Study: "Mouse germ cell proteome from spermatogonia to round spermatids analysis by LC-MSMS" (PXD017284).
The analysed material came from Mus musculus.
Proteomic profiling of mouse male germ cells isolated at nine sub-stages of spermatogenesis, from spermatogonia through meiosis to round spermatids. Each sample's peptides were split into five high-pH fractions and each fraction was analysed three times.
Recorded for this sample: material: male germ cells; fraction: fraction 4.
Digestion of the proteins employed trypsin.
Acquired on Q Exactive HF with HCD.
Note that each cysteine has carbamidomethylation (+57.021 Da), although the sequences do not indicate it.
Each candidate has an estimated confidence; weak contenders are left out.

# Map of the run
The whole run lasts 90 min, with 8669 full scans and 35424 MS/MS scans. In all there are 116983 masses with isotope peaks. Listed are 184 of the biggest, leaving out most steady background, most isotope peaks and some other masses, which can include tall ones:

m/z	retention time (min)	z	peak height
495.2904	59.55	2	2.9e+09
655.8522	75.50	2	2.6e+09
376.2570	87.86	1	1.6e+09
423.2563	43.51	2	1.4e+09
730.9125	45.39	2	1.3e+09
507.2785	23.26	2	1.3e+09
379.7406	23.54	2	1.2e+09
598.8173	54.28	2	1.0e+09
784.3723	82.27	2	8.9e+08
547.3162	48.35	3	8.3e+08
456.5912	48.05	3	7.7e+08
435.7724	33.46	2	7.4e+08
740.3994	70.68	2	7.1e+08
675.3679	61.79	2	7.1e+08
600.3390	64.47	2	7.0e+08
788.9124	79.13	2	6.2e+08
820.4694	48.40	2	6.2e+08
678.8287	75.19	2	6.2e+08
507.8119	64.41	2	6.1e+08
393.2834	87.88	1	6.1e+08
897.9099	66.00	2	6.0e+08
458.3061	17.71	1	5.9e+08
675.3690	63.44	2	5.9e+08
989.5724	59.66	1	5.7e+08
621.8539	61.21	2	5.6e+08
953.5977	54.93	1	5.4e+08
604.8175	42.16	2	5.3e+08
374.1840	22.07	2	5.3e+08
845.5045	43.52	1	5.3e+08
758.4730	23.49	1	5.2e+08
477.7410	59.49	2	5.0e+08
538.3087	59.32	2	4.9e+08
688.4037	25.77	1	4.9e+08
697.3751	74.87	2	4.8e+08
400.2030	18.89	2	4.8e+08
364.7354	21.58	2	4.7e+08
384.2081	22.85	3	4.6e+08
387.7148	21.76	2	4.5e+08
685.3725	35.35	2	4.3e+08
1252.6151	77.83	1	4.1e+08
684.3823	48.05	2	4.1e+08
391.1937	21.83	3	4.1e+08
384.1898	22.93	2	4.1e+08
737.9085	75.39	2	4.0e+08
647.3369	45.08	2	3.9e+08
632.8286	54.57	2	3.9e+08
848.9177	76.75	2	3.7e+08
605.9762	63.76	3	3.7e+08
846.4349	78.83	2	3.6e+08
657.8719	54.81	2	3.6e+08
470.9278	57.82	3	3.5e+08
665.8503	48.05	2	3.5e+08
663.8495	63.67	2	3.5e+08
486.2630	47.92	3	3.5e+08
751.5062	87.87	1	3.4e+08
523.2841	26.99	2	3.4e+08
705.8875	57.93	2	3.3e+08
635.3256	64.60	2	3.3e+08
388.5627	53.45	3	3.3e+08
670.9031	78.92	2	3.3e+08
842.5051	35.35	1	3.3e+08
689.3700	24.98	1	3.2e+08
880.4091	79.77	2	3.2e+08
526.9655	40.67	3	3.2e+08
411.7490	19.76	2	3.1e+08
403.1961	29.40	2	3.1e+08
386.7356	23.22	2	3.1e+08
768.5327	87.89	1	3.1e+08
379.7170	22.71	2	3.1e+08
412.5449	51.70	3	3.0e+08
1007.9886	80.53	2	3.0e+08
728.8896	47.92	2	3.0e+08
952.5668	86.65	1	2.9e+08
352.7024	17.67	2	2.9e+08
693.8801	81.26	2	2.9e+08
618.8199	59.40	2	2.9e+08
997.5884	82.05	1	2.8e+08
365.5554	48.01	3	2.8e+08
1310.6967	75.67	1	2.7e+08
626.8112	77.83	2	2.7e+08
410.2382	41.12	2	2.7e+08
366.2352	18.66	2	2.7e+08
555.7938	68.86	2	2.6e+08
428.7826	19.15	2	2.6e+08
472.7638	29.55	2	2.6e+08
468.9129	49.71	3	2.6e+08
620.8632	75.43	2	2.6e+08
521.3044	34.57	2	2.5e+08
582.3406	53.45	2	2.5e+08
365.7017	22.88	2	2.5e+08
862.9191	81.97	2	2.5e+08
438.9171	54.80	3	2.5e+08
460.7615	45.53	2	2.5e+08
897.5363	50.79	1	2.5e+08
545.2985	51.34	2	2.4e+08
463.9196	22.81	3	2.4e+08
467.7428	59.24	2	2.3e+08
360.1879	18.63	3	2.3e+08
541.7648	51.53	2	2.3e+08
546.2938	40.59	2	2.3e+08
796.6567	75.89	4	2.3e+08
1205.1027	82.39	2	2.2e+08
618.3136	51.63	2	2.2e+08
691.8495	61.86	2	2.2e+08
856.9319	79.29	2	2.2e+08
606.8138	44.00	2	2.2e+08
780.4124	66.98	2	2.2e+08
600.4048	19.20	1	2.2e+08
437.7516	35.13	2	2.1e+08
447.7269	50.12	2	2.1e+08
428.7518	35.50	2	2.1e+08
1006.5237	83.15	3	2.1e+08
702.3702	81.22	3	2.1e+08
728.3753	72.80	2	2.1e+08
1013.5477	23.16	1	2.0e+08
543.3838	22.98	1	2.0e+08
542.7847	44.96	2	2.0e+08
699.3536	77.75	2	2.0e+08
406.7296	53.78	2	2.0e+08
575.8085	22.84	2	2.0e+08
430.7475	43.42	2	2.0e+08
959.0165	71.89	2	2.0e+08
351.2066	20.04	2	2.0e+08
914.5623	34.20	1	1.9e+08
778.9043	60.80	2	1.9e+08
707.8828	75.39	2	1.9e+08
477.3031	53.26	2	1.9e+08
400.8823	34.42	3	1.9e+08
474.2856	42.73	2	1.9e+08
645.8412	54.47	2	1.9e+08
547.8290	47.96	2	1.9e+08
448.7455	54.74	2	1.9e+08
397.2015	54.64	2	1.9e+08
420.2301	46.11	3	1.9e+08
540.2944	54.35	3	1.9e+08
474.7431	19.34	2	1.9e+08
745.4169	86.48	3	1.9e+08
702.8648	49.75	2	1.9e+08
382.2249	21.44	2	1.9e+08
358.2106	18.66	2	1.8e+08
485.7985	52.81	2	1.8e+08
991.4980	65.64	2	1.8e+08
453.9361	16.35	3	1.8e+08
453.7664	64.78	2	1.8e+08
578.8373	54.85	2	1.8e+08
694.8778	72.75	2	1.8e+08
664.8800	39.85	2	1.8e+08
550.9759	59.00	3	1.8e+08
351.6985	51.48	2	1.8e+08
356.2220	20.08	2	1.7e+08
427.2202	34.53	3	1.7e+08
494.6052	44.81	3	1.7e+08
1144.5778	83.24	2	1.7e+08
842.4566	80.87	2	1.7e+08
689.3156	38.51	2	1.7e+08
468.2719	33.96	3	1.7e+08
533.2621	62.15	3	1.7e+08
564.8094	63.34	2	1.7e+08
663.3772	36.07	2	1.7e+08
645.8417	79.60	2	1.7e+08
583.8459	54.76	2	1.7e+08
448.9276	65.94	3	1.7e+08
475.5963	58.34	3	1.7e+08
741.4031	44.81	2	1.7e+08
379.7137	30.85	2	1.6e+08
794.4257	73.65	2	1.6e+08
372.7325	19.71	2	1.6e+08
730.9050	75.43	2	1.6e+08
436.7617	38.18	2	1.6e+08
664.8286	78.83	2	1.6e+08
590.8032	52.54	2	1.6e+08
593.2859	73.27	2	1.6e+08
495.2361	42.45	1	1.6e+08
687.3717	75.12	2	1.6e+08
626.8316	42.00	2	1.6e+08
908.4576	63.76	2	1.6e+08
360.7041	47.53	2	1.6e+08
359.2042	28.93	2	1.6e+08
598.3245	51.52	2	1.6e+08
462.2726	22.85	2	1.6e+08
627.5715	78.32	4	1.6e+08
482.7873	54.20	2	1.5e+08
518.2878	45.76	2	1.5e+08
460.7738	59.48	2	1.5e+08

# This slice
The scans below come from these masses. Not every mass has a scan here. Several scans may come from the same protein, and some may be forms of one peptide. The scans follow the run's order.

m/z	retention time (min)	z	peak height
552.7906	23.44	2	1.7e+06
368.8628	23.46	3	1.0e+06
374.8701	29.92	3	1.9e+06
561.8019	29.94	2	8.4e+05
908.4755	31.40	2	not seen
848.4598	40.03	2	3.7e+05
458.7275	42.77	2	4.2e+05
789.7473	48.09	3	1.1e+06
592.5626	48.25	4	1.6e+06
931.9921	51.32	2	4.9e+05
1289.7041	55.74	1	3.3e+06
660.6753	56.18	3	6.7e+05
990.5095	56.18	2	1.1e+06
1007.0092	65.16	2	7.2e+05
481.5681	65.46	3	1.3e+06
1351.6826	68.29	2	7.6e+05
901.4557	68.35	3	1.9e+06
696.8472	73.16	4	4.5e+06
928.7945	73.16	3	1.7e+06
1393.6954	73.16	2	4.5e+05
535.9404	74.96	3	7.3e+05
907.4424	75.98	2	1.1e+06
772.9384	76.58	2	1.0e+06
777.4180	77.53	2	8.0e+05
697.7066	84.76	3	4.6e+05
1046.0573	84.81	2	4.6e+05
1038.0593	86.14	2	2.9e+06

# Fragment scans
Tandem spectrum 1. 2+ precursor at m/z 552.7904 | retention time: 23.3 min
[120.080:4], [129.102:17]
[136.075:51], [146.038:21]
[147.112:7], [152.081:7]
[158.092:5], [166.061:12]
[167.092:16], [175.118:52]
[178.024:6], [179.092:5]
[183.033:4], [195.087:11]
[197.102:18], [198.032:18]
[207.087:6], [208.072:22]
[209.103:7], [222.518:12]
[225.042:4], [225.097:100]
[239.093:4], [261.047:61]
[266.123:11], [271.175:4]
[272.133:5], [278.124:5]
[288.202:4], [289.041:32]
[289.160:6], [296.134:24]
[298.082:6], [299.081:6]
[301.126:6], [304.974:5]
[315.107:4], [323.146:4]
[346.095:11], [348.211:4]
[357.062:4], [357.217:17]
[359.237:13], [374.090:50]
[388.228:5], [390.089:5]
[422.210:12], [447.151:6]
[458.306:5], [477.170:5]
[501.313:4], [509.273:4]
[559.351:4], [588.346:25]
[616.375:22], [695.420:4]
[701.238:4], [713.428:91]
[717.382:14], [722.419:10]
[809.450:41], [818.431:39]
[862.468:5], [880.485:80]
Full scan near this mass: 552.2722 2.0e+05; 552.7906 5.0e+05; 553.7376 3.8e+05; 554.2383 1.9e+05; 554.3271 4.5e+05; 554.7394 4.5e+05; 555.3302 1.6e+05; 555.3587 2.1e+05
Candidate sequences:
1) SHASGTYLIR - confident, 99%
Peak assignments:
Y immonium: 136.075
y1-NH3: 158.092
y1: 175.118
a2: 197.102
b2-H2O: 207.087
b2: 225.097
y2-NH3: 271.175
b3-H2O: 278.124
y2: 288.202
b3: 296.134
y9^2: 509.273
y6: 722.419
y7: 809.450
y8-H2O: 862.468
y8: 880.485

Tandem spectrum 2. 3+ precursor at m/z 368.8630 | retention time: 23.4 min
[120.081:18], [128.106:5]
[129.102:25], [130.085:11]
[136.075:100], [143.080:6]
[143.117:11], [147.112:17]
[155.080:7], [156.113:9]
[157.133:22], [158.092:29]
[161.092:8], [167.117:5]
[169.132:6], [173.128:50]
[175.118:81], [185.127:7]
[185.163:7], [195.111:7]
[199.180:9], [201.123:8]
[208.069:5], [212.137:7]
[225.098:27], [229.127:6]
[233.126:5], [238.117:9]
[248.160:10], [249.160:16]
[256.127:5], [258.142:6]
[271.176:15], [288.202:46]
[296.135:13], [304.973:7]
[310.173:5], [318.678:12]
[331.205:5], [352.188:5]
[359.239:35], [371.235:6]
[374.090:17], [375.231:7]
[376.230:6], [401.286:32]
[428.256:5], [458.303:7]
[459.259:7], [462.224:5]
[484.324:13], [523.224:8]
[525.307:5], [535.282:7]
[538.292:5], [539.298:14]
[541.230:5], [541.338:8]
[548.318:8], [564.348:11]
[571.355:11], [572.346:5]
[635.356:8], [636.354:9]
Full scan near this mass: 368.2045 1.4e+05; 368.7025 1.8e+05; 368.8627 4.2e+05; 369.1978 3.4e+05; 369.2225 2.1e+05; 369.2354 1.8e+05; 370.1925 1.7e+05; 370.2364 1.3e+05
Same neutral mass as scan 1, at another charge and at about the same time. The peaks in common include scan 1's b2, b3, y1 and y2.
Candidate sequences:
1) SHASGTYLIR - confident, 99%
Peak assignments:
Y immonium: 136.075
y1-NH3: 158.092
y1: 175.118
b2: 225.098
y2-NH3: 271.176
y2: 288.202
b3: 296.135
y3: 401.286
b6-H2O: 523.224
b6: 541.230
y4: 564.348

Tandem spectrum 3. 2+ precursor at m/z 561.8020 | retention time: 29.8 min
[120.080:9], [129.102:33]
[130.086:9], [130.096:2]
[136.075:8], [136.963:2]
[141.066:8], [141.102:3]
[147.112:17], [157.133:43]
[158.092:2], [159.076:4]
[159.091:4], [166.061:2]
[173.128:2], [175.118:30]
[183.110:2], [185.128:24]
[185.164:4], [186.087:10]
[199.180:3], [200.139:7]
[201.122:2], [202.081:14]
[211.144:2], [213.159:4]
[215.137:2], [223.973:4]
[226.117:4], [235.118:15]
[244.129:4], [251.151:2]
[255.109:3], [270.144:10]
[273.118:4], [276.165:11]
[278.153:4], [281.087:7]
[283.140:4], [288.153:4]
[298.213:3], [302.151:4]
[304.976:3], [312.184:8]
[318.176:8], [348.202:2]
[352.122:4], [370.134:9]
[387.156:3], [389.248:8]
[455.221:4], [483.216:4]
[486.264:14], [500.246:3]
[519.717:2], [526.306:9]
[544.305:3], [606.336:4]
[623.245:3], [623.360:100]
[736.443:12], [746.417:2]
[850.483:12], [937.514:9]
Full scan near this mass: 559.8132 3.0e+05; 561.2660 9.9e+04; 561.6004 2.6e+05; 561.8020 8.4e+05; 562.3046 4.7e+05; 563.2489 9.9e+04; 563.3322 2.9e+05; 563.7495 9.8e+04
Candidate sequences:
1) GGASNLPHLTR - confident, 99%
Peak assignments:
internal AS-H2O: 141.066
a3: 158.092
internal AS: 159.076
y1: 175.118
b3: 186.087
internal SN: 202.081
internal LP: 211.144
internal LT: 215.137
internal PH: 235.118
internal HL: 251.151
b4-H2O: 255.109
b4: 273.118
y2: 276.165
y5^2: 312.184
internal LPH: 348.202
b5-NH3: 370.134
b5: 387.156
y3: 389.248
b6-NH3: 483.216
b6: 500.246
y4: 526.306
y5-NH3: 606.336
y5: 623.360
y6: 736.443
y7: 850.483
y8: 937.514

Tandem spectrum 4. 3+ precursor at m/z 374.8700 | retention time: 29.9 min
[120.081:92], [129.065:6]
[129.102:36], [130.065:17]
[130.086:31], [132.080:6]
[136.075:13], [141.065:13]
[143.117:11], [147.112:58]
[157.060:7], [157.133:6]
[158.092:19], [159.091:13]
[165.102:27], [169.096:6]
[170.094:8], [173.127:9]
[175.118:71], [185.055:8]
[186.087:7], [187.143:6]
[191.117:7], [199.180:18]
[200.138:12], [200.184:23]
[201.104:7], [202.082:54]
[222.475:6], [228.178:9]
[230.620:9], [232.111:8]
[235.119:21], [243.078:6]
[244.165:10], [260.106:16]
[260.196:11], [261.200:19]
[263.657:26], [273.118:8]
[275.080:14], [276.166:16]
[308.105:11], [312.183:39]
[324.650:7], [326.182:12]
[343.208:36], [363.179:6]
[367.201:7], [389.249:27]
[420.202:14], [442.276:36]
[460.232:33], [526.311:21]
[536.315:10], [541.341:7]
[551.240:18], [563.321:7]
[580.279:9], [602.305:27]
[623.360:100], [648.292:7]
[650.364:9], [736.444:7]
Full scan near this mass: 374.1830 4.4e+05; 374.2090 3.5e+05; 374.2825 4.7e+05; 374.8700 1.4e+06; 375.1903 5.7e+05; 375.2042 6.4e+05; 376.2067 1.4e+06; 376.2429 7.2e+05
The same neutral mass as scan 3, at another charge and at about the same time. Shared peaks include that scan's b4, y1, y2, y3, y4, y5, y5^2 and y6.
Candidate sequences:
1) GGASNLPHLTR - confident, 99%
Peak assignments:
a3: 158.092
y1: 175.118
b3: 186.087
y4^2: 263.657
b4: 273.118
y2: 276.166
y5^2: 312.183
y3: 389.249
y4: 526.311
y5: 623.360
y6: 736.444

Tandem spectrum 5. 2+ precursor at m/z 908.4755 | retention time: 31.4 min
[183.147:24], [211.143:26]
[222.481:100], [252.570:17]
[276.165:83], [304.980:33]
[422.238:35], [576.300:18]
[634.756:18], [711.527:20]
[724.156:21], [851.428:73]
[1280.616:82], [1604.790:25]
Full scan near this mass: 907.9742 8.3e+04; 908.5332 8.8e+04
Candidate sequences:
1) IPPLNPGQGPGPNKGDTR isolated at M+1 - probable, 90%
Peak assignments:
a2: 183.147
b2: 211.143
y2: 276.165
internal PPLN: 422.238
y5: 576.300
y17^2: 851.428
y13: 1280.616
y16: 1604.790

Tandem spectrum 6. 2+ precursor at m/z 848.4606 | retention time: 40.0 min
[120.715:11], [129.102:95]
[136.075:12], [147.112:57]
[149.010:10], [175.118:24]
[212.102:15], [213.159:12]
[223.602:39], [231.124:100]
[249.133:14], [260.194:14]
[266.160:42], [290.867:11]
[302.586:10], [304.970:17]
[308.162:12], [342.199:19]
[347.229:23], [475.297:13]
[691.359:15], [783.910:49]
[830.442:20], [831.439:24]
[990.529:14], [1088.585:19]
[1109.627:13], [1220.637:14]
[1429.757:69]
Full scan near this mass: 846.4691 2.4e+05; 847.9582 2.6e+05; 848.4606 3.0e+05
Candidate sequences:
1) KHGGGGIVANLSEQSLK isolated at M+1 - confident, 99%
Peak assignments:
y1-H2O: 129.102
y1: 147.112
internal IV: 213.159
b2-NH3: 249.133
y2: 260.194
b2: 266.160
y3: 347.229
y6: 691.359
y16^2: 783.910
y10: 1088.585
b13: 1220.637
y15: 1429.757

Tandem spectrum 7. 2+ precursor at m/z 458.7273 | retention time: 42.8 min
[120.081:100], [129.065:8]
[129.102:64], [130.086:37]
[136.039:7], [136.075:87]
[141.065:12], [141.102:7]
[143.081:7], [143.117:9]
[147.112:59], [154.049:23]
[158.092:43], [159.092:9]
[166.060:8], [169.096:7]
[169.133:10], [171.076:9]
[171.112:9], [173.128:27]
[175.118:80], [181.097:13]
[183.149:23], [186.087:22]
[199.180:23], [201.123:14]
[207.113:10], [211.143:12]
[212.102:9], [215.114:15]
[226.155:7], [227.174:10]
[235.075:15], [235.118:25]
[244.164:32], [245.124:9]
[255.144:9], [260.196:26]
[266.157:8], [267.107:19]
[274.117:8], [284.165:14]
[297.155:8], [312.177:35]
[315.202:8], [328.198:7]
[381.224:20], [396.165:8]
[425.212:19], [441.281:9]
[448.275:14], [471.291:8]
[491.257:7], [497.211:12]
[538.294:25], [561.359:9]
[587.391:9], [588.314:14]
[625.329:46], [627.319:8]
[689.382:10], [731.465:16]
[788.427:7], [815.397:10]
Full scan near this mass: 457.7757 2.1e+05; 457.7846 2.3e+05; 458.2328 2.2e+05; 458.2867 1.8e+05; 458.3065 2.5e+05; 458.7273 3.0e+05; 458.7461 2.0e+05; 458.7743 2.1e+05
Candidate sequences:
1) GSFSLYSR - confident, 99%
Peak assignments:
F immonium: 120.081
Y immonium: 136.075
y1-NH3: 158.092
y1: 175.118
y2-NH3: 245.124
b3-H2O: 274.117
y3: 425.212
y4: 538.294
y5: 625.329

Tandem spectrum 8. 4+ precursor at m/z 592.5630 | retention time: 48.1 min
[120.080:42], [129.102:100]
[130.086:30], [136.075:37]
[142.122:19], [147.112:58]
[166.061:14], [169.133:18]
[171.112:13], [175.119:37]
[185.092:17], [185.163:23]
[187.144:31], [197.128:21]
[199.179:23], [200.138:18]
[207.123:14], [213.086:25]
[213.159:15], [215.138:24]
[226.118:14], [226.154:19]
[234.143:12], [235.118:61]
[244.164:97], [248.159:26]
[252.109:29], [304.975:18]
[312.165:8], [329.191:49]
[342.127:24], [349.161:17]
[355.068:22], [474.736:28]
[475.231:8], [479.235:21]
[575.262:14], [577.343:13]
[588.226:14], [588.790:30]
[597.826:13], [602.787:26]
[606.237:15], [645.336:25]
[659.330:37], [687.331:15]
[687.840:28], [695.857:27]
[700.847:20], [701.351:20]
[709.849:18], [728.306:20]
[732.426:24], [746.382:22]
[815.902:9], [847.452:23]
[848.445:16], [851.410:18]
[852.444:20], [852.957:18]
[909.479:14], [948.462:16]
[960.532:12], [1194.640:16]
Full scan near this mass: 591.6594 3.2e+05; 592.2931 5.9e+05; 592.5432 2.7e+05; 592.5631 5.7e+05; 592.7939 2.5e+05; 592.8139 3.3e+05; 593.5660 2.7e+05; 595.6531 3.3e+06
Candidate sequences:
1) ITTPHNPVQGQPHLN(deam)GISNITK - probable, 90%
Peak assignments:
y1-H2O: 129.102
y1-NH3: 130.086
y1: 147.112
a2: 187.144
b2-H2O: 197.128
b2: 215.138
y2: 248.159
internal PHN: 349.161
y11^2: 597.826
b13-NH3^2: 695.857
y7: 732.426
y8: 847.452
y16^2: 852.444
y17^2: 909.479
y9: 960.532
y11: 1194.640

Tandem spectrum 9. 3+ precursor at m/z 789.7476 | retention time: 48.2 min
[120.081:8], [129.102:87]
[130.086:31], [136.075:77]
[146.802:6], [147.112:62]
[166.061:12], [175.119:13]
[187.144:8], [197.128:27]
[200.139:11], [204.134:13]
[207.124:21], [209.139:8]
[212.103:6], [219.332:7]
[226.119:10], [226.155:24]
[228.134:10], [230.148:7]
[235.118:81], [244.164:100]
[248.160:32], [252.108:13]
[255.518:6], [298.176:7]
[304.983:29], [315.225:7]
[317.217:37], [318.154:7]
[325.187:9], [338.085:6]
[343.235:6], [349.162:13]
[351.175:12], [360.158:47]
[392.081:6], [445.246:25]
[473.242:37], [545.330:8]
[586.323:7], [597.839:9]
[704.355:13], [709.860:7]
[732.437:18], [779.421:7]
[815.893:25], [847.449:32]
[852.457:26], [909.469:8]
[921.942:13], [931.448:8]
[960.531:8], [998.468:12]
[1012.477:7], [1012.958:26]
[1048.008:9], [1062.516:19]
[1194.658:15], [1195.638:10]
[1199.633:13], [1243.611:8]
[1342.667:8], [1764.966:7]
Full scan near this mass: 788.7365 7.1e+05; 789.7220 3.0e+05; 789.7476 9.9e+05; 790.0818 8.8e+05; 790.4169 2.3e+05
Same neutral mass as scan 8, at another charge and at about the same time. The peaks in common include that scan's y2, y7, y8, y9, y11, y11^2, y16^2 and y17^2.
Candidate sequences:
1) ITTPHNPVQGQPHLN(deam)GISNITK - likely, 65%
2) ITTPHNPVQGQPHLNGISN(deam)ITK - unlikely, 20%
Peak assignments (best match):
y1-H2O: 129.102
y1-NH3: 130.086
y1: 147.112
a2: 187.144
b2-H2O: 197.128
y2-H2O: 230.148
y2: 248.160
b3-H2O: 298.176
internal PVQ: 325.187
y3-H2O: 343.235
internal PHN: 349.162
y11^2: 597.839
b13^2: 704.355
y7: 732.437
y8: 847.449
y16^2: 852.457
y17^2: 909.469
y9: 960.531
y11: 1194.658

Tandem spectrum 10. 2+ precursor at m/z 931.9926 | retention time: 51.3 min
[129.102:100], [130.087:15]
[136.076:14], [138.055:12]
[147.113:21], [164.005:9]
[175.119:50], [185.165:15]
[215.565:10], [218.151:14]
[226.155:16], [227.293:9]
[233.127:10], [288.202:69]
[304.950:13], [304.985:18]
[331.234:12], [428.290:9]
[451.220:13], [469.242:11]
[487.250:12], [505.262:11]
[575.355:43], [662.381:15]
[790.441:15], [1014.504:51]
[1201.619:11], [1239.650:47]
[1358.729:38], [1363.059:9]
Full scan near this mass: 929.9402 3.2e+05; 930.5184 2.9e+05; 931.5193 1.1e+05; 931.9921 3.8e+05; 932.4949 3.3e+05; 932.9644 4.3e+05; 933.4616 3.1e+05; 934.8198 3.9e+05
Candidate sequences:
1) KTTSSPTQELQSPFLAK - probable, 90%
Peak assignments:
y1-H2O: 129.102
y1-NH3: 130.087
y1: 147.113
y2: 218.151
y3: 331.234
b5-H2O: 487.250
b5: 505.262
y5: 575.355
y6: 662.381
y7: 790.441
b11: 1201.619
y12: 1358.729

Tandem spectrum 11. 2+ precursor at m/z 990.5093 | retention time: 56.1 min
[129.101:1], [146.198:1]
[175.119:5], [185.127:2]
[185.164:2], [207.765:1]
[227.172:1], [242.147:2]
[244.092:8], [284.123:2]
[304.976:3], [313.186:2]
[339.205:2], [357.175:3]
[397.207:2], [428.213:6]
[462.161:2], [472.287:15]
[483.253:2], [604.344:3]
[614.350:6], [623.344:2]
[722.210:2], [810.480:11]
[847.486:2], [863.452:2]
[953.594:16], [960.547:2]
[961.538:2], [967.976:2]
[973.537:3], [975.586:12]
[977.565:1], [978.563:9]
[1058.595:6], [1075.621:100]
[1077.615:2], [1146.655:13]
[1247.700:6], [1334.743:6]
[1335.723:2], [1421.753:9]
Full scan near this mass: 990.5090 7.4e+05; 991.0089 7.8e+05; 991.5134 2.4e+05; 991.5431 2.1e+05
Candidate sequences:
1) ALQDMSSTAPPAPLQPSIR - confident, 99%
Peak assignments:
y1: 175.119
b2: 185.127
internal LQ: 242.147
internal QD: 244.092
b3: 313.186
internal LQD: 357.175
b4: 428.213
internal QDMS: 462.161
y4: 472.287
internal PPAPLQ: 604.344
y7: 810.480
y9-H2O: 960.547
y9-NH3: 961.538
y9: 978.563
y10-NH3: 1058.595
y10: 1075.621
y11: 1146.655
y12: 1247.700
y13: 1334.743
y14: 1421.753

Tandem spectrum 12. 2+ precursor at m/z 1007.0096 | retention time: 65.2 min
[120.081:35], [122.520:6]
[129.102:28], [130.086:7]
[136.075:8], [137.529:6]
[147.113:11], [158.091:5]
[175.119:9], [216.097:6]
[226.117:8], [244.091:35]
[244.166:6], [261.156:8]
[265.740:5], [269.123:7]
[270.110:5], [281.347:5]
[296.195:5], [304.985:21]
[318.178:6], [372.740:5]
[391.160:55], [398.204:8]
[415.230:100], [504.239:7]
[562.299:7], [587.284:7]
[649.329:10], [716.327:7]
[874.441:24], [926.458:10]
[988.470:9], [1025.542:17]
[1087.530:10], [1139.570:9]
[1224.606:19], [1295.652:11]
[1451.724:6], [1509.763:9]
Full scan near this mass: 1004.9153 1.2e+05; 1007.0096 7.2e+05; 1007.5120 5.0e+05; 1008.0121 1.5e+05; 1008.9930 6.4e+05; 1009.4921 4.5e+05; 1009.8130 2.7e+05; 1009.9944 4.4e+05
Candidate sequences:
1) NEFITLAHVNPQSFPGNK - confident, 99%
Peak assignments:
F immonium: 120.081
y1-H2O: 129.102
y1-NH3: 130.086
y1: 147.113
a2: 216.097
internal PQ: 226.117
b2: 244.091
y2: 261.156
internal PGN: 269.123
y3: 318.178
b3: 391.160
y4-NH3: 398.204
y4: 415.230
b4: 504.239
y5: 562.299
b5-H2O: 587.284
y6: 649.329
y8: 874.441
b8: 926.458
y9: 988.470
b9: 1025.542
b10: 1139.570
y11: 1224.606
y12: 1295.652
b13: 1451.724
y14: 1509.763

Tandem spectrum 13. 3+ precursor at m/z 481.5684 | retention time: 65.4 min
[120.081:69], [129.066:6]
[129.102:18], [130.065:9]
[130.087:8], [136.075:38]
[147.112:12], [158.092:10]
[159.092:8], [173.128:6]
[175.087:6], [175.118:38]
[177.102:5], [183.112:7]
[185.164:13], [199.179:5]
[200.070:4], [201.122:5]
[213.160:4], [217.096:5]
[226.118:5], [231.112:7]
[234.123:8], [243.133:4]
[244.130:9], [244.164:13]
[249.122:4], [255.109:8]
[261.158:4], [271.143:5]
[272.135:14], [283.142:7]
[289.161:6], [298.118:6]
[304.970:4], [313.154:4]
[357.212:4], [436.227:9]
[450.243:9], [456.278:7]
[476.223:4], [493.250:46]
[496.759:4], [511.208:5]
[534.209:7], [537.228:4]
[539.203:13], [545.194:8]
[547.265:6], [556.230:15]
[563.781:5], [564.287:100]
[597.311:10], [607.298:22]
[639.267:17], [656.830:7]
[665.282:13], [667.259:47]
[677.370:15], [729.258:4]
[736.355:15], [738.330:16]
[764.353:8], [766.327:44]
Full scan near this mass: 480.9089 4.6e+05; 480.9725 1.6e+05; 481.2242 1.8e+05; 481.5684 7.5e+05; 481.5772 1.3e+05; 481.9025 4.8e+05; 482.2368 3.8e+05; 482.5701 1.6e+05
Candidate sequences:
1) GAVSAEQVIAGFNR with an aluminium ion in place of three protons (+23.958 Da) (unlocalised) - probable, 90%
Peak assignments:
F immonium: 120.081
b2: 129.066
y1-NH3: 158.092
y1: 175.118
internal VI-CO: 185.164
internal VI: 213.160
y2-NH3: 272.135
y2: 289.161
y3: 436.227
y4-NH3: 476.223
y4: 493.250
a6: 511.208
b6: 539.203
y5-NH3: 547.265
y5: 564.287
a7: 639.267
b7: 667.259
y6: 677.370
a8: 738.330
b8: 766.327

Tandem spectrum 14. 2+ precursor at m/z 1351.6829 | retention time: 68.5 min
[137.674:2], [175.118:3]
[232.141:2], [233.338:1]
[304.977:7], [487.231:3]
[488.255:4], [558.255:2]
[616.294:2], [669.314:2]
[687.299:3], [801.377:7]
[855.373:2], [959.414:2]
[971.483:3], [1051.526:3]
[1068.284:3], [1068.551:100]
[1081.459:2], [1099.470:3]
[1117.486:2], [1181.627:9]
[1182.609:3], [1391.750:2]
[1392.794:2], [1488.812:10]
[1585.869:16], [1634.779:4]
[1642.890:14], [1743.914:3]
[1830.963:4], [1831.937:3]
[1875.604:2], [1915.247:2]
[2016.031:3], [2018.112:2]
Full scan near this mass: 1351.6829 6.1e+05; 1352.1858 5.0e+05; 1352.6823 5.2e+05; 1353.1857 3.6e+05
Candidate sequences:
1) APFNQEGQSTGPPPLIPGLGQQGAQGR - confident, 99%
Peak assignments:
y1: 175.118
y2: 232.141
y5: 488.255
b5: 558.255
b6: 687.299
y8: 801.377
b8-NH3: 855.373
b9: 959.414
y10: 971.483
y11-NH3: 1051.526
y11: 1068.551
b11-H2O: 1099.470
b11: 1117.486
y12: 1181.627
y14: 1391.750
y15: 1488.812
y16: 1585.869
b16: 1634.779
y17: 1642.890
y18: 1743.914
y19: 1830.963
y21: 2016.031

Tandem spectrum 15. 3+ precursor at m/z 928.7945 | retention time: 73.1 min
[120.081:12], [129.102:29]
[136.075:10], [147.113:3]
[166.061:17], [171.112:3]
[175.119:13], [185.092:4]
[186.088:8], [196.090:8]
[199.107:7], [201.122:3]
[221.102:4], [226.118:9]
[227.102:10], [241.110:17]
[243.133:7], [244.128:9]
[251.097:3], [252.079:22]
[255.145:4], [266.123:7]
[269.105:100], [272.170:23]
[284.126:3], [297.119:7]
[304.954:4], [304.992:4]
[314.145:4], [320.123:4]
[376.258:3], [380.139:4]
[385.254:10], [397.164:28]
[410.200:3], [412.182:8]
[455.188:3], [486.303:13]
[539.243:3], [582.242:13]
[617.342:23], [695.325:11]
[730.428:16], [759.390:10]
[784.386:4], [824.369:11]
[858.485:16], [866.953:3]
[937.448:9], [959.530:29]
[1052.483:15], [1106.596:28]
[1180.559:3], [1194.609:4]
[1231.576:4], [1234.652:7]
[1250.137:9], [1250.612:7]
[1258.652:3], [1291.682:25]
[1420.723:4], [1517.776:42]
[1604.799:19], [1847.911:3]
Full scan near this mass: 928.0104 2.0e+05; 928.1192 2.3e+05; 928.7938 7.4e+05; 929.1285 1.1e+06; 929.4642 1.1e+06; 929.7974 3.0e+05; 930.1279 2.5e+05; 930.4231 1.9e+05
Candidate sequences:
1) MHQGQLEIDKSPEGQFTQLMTLPR - confident, 99%
Peak assignments:
F immonium: 120.081
y1: 175.119
internal SP: 185.092
internal QG: 186.088
internal PE-CO: 199.107
internal PE: 227.102
a2: 241.110
internal LE: 243.133
internal DK: 244.128
b2-H2O: 251.097
y2-NH3: 255.145
internal HQ: 266.123
b2: 269.105
y2: 272.170
internal QGQ: 314.145
b3-NH3: 380.139
y3: 385.254
b3: 397.164
internal PEGQ: 412.182
y4: 486.303
b5: 582.242
y5: 617.342
b6: 695.325
y6: 730.428
y13^2: 759.390
b7: 824.369
y7: 858.485
y15^2: 866.953
b8: 937.448
y8: 959.530
b9: 1052.483
y9: 1106.596
b10: 1180.559
y21^2: 1194.609
y10: 1234.652
y22-NH3^2: 1250.137
y22^2: 1258.652
y11: 1291.682
y12: 1420.723
y13: 1517.776
y14: 1604.799
y16: 1847.911

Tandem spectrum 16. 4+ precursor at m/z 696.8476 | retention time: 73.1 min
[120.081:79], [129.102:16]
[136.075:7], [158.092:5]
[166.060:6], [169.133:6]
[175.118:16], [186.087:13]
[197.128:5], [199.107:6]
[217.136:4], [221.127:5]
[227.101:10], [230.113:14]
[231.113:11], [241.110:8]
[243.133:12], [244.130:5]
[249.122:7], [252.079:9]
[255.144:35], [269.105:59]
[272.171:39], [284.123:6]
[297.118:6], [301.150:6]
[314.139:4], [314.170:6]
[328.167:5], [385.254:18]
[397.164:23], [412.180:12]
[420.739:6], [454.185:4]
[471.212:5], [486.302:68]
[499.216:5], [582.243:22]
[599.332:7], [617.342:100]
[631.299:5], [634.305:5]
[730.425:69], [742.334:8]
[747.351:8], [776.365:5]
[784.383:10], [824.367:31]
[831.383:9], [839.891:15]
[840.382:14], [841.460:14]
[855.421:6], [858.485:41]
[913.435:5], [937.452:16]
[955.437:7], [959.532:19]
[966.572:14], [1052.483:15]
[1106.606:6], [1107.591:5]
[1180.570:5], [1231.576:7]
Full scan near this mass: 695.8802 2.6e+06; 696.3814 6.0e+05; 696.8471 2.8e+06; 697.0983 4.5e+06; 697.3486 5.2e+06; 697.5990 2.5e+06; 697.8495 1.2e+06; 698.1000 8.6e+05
Same neutral mass as scan 15, at another charge and at about the same time. Shared peaks include scan 15's y2, y3, y4, y5, y6, y7, y8 and y9.
Candidate sequences:
1) MHQGQLEIDKSPEGQFTQLMTLPR - confident, 99%
Peak assignments:
F immonium: 120.081
y1-NH3: 158.092
y1: 175.118
internal QG: 186.087
internal PE-CO: 199.107
internal FT-CO: 221.127
internal PE: 227.101
internal TQ: 230.113
internal FT-H2O: 231.113
a2: 241.110
internal LE: 243.133
internal DK: 244.130
internal FT: 249.122
y2-NH3: 255.144
b2: 269.105
y2: 272.171
internal PEG: 284.123
y3: 385.254
b3: 397.164
internal PEGQ: 412.180
y7-H2O^2: 420.739
b4: 454.185
y4: 486.302
b5: 582.243
y5-H2O: 599.332
y5: 617.342
b11^2: 634.305
y6: 730.425
b13^2: 747.351
b7: 824.367
b15-NH3^2: 831.383
b15^2: 839.891
y7-NH3: 841.460
y7: 858.485
b16^2: 913.435
b8: 937.452
b17-NH3^2: 955.437
y8: 959.532
b9: 1052.483
y9: 1106.606
b10: 1180.570

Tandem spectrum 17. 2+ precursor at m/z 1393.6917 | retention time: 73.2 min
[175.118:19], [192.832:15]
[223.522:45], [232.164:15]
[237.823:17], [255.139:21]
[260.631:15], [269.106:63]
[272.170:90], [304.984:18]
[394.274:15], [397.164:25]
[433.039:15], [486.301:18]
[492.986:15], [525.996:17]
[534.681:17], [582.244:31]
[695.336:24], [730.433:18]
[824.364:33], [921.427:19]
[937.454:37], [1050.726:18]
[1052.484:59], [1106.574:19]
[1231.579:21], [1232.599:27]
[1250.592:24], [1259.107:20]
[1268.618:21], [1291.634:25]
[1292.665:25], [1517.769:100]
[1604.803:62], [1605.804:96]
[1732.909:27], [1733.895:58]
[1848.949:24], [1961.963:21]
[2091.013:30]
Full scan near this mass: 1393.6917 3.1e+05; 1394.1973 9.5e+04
Candidate sequences:
1) MHQGQLEIDKSPEGQFTQLMTLPR isolated at M+2 - confident, 99%
Peak assignments:
y1: 175.118
b2: 269.106
y2: 272.170
b3: 397.164
y4: 486.301
b5: 582.244
b6: 695.336
y6: 730.433
b7: 824.364
b8: 937.454
b9: 1052.484
b11-NH3: 1250.592
y13: 1517.769
y14: 1604.803
y14 M+1: 1605.804
y15: 1732.909

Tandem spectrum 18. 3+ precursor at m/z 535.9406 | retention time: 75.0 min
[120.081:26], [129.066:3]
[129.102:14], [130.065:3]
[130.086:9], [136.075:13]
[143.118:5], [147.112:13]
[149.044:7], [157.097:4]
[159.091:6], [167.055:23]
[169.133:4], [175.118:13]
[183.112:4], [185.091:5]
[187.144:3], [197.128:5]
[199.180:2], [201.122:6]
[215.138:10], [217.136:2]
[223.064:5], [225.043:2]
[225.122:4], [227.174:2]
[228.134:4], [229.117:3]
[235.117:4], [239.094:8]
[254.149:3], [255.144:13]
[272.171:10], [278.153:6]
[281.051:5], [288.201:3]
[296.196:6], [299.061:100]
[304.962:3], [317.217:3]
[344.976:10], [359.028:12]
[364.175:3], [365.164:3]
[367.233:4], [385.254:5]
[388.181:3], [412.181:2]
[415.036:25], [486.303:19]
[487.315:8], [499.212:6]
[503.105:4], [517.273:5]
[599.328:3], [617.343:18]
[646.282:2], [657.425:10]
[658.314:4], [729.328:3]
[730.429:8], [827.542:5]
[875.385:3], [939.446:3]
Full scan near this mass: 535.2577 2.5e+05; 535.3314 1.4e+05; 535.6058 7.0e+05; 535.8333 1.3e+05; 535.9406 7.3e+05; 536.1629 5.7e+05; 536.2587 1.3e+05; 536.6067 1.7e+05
Candidate sequences:
1) SPEGQFTQLMTLPR isolated at M+1 - confident, 99%
Peak assignments:
F immonium: 120.081
a2: 157.097
y1: 175.118
b2: 185.091
y2-NH3: 255.144
y2: 272.171
y3: 385.254
internal PEGQ: 412.181
y4: 486.303
b5: 499.212
y5-H2O: 599.328
y5: 617.343
b6: 646.282
y6: 730.429
b8: 875.385

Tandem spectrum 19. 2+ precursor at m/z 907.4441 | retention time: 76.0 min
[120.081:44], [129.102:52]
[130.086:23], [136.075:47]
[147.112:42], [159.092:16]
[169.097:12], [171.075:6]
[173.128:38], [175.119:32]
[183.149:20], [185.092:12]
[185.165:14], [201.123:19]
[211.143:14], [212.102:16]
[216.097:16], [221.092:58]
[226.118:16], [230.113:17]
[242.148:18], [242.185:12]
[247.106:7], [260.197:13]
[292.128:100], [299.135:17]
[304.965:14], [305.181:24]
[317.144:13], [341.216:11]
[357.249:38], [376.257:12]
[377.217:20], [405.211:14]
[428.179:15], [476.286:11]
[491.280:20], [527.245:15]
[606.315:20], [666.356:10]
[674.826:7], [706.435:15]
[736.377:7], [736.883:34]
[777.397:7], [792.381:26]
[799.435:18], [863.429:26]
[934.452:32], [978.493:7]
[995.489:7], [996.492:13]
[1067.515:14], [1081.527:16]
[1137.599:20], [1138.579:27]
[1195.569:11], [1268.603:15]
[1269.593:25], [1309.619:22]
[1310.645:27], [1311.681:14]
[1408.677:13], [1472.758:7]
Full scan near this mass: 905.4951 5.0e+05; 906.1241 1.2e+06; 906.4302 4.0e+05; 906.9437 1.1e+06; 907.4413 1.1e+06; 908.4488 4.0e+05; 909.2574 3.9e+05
Candidate sequences:
1) YGALVNNFAAWDSVSAK isolated at M+1 - confident, 99%
Peak assignments:
F immonium: 120.081
y1-H2O: 129.102
y1-NH3: 130.086
Y immonium: 136.075
y1: 147.112
W immonium: 159.092
y2-NH3: 201.123
b2: 221.092
internal GAL: 242.148
b3: 292.128
y3: 305.181
internal GALV: 341.216
a4: 377.217
b4: 405.211
y5: 491.280
y7: 792.381
y8: 863.429
y9: 934.452
y10: 1081.527
y11: 1195.569
y12: 1309.619
y13: 1408.677

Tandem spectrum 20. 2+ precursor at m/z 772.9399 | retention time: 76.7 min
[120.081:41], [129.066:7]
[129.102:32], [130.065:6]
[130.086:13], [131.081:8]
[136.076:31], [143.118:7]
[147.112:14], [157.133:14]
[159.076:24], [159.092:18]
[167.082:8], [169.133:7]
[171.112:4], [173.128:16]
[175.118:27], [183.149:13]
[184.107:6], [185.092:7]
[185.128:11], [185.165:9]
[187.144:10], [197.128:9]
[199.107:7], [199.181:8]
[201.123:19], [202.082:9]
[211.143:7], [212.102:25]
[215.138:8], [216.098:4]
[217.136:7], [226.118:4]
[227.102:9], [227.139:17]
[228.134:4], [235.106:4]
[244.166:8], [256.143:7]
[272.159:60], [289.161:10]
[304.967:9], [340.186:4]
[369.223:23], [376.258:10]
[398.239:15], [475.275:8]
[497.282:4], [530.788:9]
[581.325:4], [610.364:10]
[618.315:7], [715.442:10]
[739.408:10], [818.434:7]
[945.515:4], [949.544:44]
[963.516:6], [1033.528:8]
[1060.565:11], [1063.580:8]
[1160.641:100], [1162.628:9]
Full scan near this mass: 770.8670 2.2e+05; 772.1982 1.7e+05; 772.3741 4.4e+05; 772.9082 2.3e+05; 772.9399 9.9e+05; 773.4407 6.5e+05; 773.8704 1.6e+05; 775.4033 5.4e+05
Candidate sequences:
1) SALLPNPLELQPPR - confident, 99%
Peak assignments:
a2: 131.081
b2: 159.076
y1: 175.118
a3: 244.166
b3: 272.159
internal PLE: 340.186
y3: 369.223
y8^2: 475.275
y4: 497.282
internal PLELQ: 581.325
y5: 610.364
y6: 739.408
y8: 949.544
y9: 1063.580
y10: 1160.641

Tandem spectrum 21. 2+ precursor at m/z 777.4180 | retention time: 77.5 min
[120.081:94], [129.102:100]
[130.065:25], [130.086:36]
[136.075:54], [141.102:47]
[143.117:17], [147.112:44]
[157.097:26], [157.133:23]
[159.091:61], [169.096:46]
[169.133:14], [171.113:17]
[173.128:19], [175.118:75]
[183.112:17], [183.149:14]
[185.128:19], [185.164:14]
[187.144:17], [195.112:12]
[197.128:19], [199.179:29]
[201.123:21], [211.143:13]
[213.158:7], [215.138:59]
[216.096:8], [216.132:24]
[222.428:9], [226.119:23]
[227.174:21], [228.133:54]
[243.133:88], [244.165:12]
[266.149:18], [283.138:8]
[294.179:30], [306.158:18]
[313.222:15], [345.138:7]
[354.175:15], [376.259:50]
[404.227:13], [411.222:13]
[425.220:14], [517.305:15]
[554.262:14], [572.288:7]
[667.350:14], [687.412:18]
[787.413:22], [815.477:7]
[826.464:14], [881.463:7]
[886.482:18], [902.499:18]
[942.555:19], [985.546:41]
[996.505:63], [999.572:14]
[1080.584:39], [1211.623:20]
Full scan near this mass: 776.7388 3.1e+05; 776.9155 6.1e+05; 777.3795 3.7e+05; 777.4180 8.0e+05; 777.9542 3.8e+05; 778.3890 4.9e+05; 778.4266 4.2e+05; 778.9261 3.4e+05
Candidate sequences:
1) LEVSKDTLLEMFK isolated at M+1 - confident, 99%
Peak assignments:
F immonium: 120.081
y1-H2O: 129.102
y1-NH3: 130.086
y1: 147.112
a2: 215.138
b2: 243.133
y2: 294.179
b4-H2O: 411.222
y3: 425.220
y4: 554.262
y5: 667.350
y7: 881.463
b8: 886.482
y8: 996.505
b9: 999.572
y10: 1211.623

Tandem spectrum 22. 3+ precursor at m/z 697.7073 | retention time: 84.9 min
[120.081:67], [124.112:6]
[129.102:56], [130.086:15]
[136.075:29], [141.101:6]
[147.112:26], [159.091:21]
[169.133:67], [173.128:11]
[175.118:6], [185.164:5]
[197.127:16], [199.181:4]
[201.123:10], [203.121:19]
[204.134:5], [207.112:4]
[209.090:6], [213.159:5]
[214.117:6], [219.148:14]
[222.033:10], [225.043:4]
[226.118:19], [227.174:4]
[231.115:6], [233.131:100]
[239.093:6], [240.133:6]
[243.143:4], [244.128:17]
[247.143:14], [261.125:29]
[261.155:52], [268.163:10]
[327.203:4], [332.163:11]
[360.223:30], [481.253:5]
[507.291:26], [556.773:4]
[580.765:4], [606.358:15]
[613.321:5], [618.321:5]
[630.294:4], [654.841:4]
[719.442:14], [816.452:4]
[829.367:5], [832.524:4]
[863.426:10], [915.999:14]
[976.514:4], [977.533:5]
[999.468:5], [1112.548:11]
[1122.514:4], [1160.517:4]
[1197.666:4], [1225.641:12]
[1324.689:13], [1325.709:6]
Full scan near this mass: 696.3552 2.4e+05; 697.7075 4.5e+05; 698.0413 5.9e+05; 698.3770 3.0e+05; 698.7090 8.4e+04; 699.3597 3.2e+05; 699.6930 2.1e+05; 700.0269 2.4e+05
Candidate sequences:
1) M(ox)LAEDELRDAVLLVFVNK - confident, 99%
Peak assignments:
F immonium: 120.081
y1-H2O: 129.102
y1-NH3: 130.086
y1: 147.112
internal VL-CO: 185.164
b2-CH4SO: 197.127
internal LL-CO: 199.181
internal VL: 213.159
internal VN: 214.117
internal VF-CO: 219.148
internal LL: 227.174
a2: 233.131
y2-H2O: 243.143
y2-NH3: 244.128
internal VF: 247.143
b2: 261.125
y2: 261.155
b3-CH4SO: 268.163
b3: 332.163
y3: 360.223
y4: 507.291
b10^2: 580.765
y5: 606.358
b11^2: 630.294
y6: 719.442
y7: 832.524
b10: 1160.517

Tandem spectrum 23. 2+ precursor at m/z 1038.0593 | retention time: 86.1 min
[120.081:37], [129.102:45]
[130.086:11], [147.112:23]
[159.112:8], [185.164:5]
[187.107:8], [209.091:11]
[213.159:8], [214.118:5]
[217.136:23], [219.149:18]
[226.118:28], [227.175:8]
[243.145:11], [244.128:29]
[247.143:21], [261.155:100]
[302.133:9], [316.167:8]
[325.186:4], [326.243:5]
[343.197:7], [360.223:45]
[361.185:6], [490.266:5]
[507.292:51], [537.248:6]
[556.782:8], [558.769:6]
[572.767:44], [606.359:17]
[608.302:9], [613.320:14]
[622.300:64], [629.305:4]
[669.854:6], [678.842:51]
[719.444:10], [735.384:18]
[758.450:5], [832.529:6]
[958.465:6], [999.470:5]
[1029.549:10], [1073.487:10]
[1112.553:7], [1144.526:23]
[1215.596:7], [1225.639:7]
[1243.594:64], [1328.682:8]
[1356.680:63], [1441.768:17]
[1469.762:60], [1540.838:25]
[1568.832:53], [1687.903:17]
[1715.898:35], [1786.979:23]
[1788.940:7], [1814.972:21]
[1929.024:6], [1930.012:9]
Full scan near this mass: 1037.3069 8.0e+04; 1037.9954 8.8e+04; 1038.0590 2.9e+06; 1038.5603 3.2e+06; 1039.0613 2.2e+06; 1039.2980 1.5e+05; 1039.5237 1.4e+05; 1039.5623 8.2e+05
Against scan 22, this peptide measures about 16.00 Da lighter. The peaks in common include scan 22's y1, y2, y3, y4, y5, y6 and y7. Shifted by that mass, divided by the ion's charge: scan 22's b3 to 316.167, b10 to 1144.526, b10^2 to 572.767, b11^2 to 622.300.
Candidate sequences:
1) MLAEDELRDAVLLVFVNK - confident, 99%
Peak assignments:
F immonium: 120.081
y1-H2O: 129.102
y1-NH3: 130.086
y1: 147.112
internal VL-CO: 185.164
internal VL: 213.159
internal VN: 214.118
a2: 217.136
internal VF-CO: 219.149
internal LL: 227.175
y2-H2O: 243.145
y2-NH3: 244.128
internal VF: 247.143
y2: 261.155
b3: 316.167
internal VLL: 326.243
y3-NH3: 343.197
y3: 360.223
internal FVN: 361.185
y4-NH3: 490.266
y4: 507.292
b9^2: 537.248
b10^2: 572.767
y5: 606.359
b11^2: 622.300
b12^2: 678.842
y6: 719.444
b13^2: 735.384
y13^2: 758.450
y7: 832.529
b8: 958.465
p-NH3^2: 1029.549
b9: 1073.487
b10: 1144.526
a11: 1215.596
b11: 1243.594
a12: 1328.682
b12: 1356.680
a13: 1441.768
b13: 1469.762
a14: 1540.838
b14: 1568.832
a15: 1687.903
b15: 1715.898
a16: 1786.979
b16: 1814.972
b17: 1929.024
b17 M+1: 1930.012

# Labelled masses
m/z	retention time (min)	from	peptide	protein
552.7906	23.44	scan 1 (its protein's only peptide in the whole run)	SHASGTYLIR	Vav2 (rests on one peptide)
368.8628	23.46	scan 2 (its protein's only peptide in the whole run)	SHASGTYLIR	Vav2 (rests on one peptide)
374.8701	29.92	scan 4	GGASNLPHLTR	Inppl1
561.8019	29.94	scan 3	GGASNLPHLTR	Inppl1
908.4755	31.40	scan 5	IPPLNPGQGPGPNKGDTR isolated at M+1	Wdr33
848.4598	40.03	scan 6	KHGGGGIVANLSEQSLK isolated at M+1	Ppp1r7
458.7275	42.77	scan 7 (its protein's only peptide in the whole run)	GSFSLYSR	Tcf12 (rests on one peptide)
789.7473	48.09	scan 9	ITTPHNPVQGQPHLN(deam)GISNITK (site uncertain)	Papolg
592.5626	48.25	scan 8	ITTPHNPVQGQPHLN(deam)GISNITK	Papolg
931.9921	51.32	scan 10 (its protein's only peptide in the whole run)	KTTSSPTQELQSPFLAK	Zfp185 (rests on one peptide)
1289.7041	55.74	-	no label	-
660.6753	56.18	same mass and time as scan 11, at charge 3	ALQDMSSTAPPAPLQPSIR	Inppl1
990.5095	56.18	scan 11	ALQDMSSTAPPAPLQPSIR	Inppl1
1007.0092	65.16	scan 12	NEFITLAHVNPQSFPGNK	Papolg
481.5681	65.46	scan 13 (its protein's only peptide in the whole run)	GAVSAEQVIAGFNR plus an aluminium ion in place of three protons (+23.958 Da), site not determined	Pfdn2 (rests on one peptide)
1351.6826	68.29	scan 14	APFNQEGQSTGPPPLIPGLGQQGAQGR	Wdr33
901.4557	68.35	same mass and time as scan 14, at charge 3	APFNQEGQSTGPPPLIPGLGQQGAQGR	Wdr33
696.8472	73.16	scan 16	MHQGQLEIDKSPEGQFTQLMTLPR	Tamm41
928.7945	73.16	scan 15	MHQGQLEIDKSPEGQFTQLMTLPR	Tamm41
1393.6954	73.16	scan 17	MHQGQLEIDKSPEGQFTQLMTLPR isolated at M+2	Tamm41
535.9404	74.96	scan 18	SPEGQFTQLMTLPR isolated at M+1	Tamm41
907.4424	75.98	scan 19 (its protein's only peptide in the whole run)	YGALVNNFAAWDSVSAK isolated at M+1	Nsun4 (rests on one peptide)
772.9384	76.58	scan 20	SALLPNPLELQPPR	Inppl1
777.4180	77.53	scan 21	LEVSKDTLLEMFK isolated at M+1	Tars3
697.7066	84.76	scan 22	M(ox)LAEDELRDAVLLVFVNK	Arf2
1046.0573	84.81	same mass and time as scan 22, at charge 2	M(ox)LAEDELRDAVLLVFVNK	Arf2
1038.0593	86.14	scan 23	MLAEDELRDAVLLVFVNK	Arf2

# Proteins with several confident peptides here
- Scans 3, 4, 11 and 20: 3 peptides of Phosphatidylinositol 3,4,5-trisphosphate 5-phosphatase 2 (Inppl1, Q6P549). These scans cover residues 199-209, 285-303 and 1143-1156 of its 1257 residues.
- Scans 5 and 14: 2 peptides of pre-mRNA 3' end processing protein WDR33 (Wdr33, Q8K4P0). These scans cover residues 910-954 of its 1330 residues.
- Scans 8, 9 and 12: 2 peptides of Poly(A) polymerase gamma (Papolg, Q6PCL9). These scans cover residues 407-424 and 621-642 of its 739 residues.
- Scans 15, 16, 17 and 18: 2 peptides of Phosphatidate cytidylyltransferase, mitochondrial (Tamm41, Q3TUH1). These scans cover residues 230-253 of its 337 residues.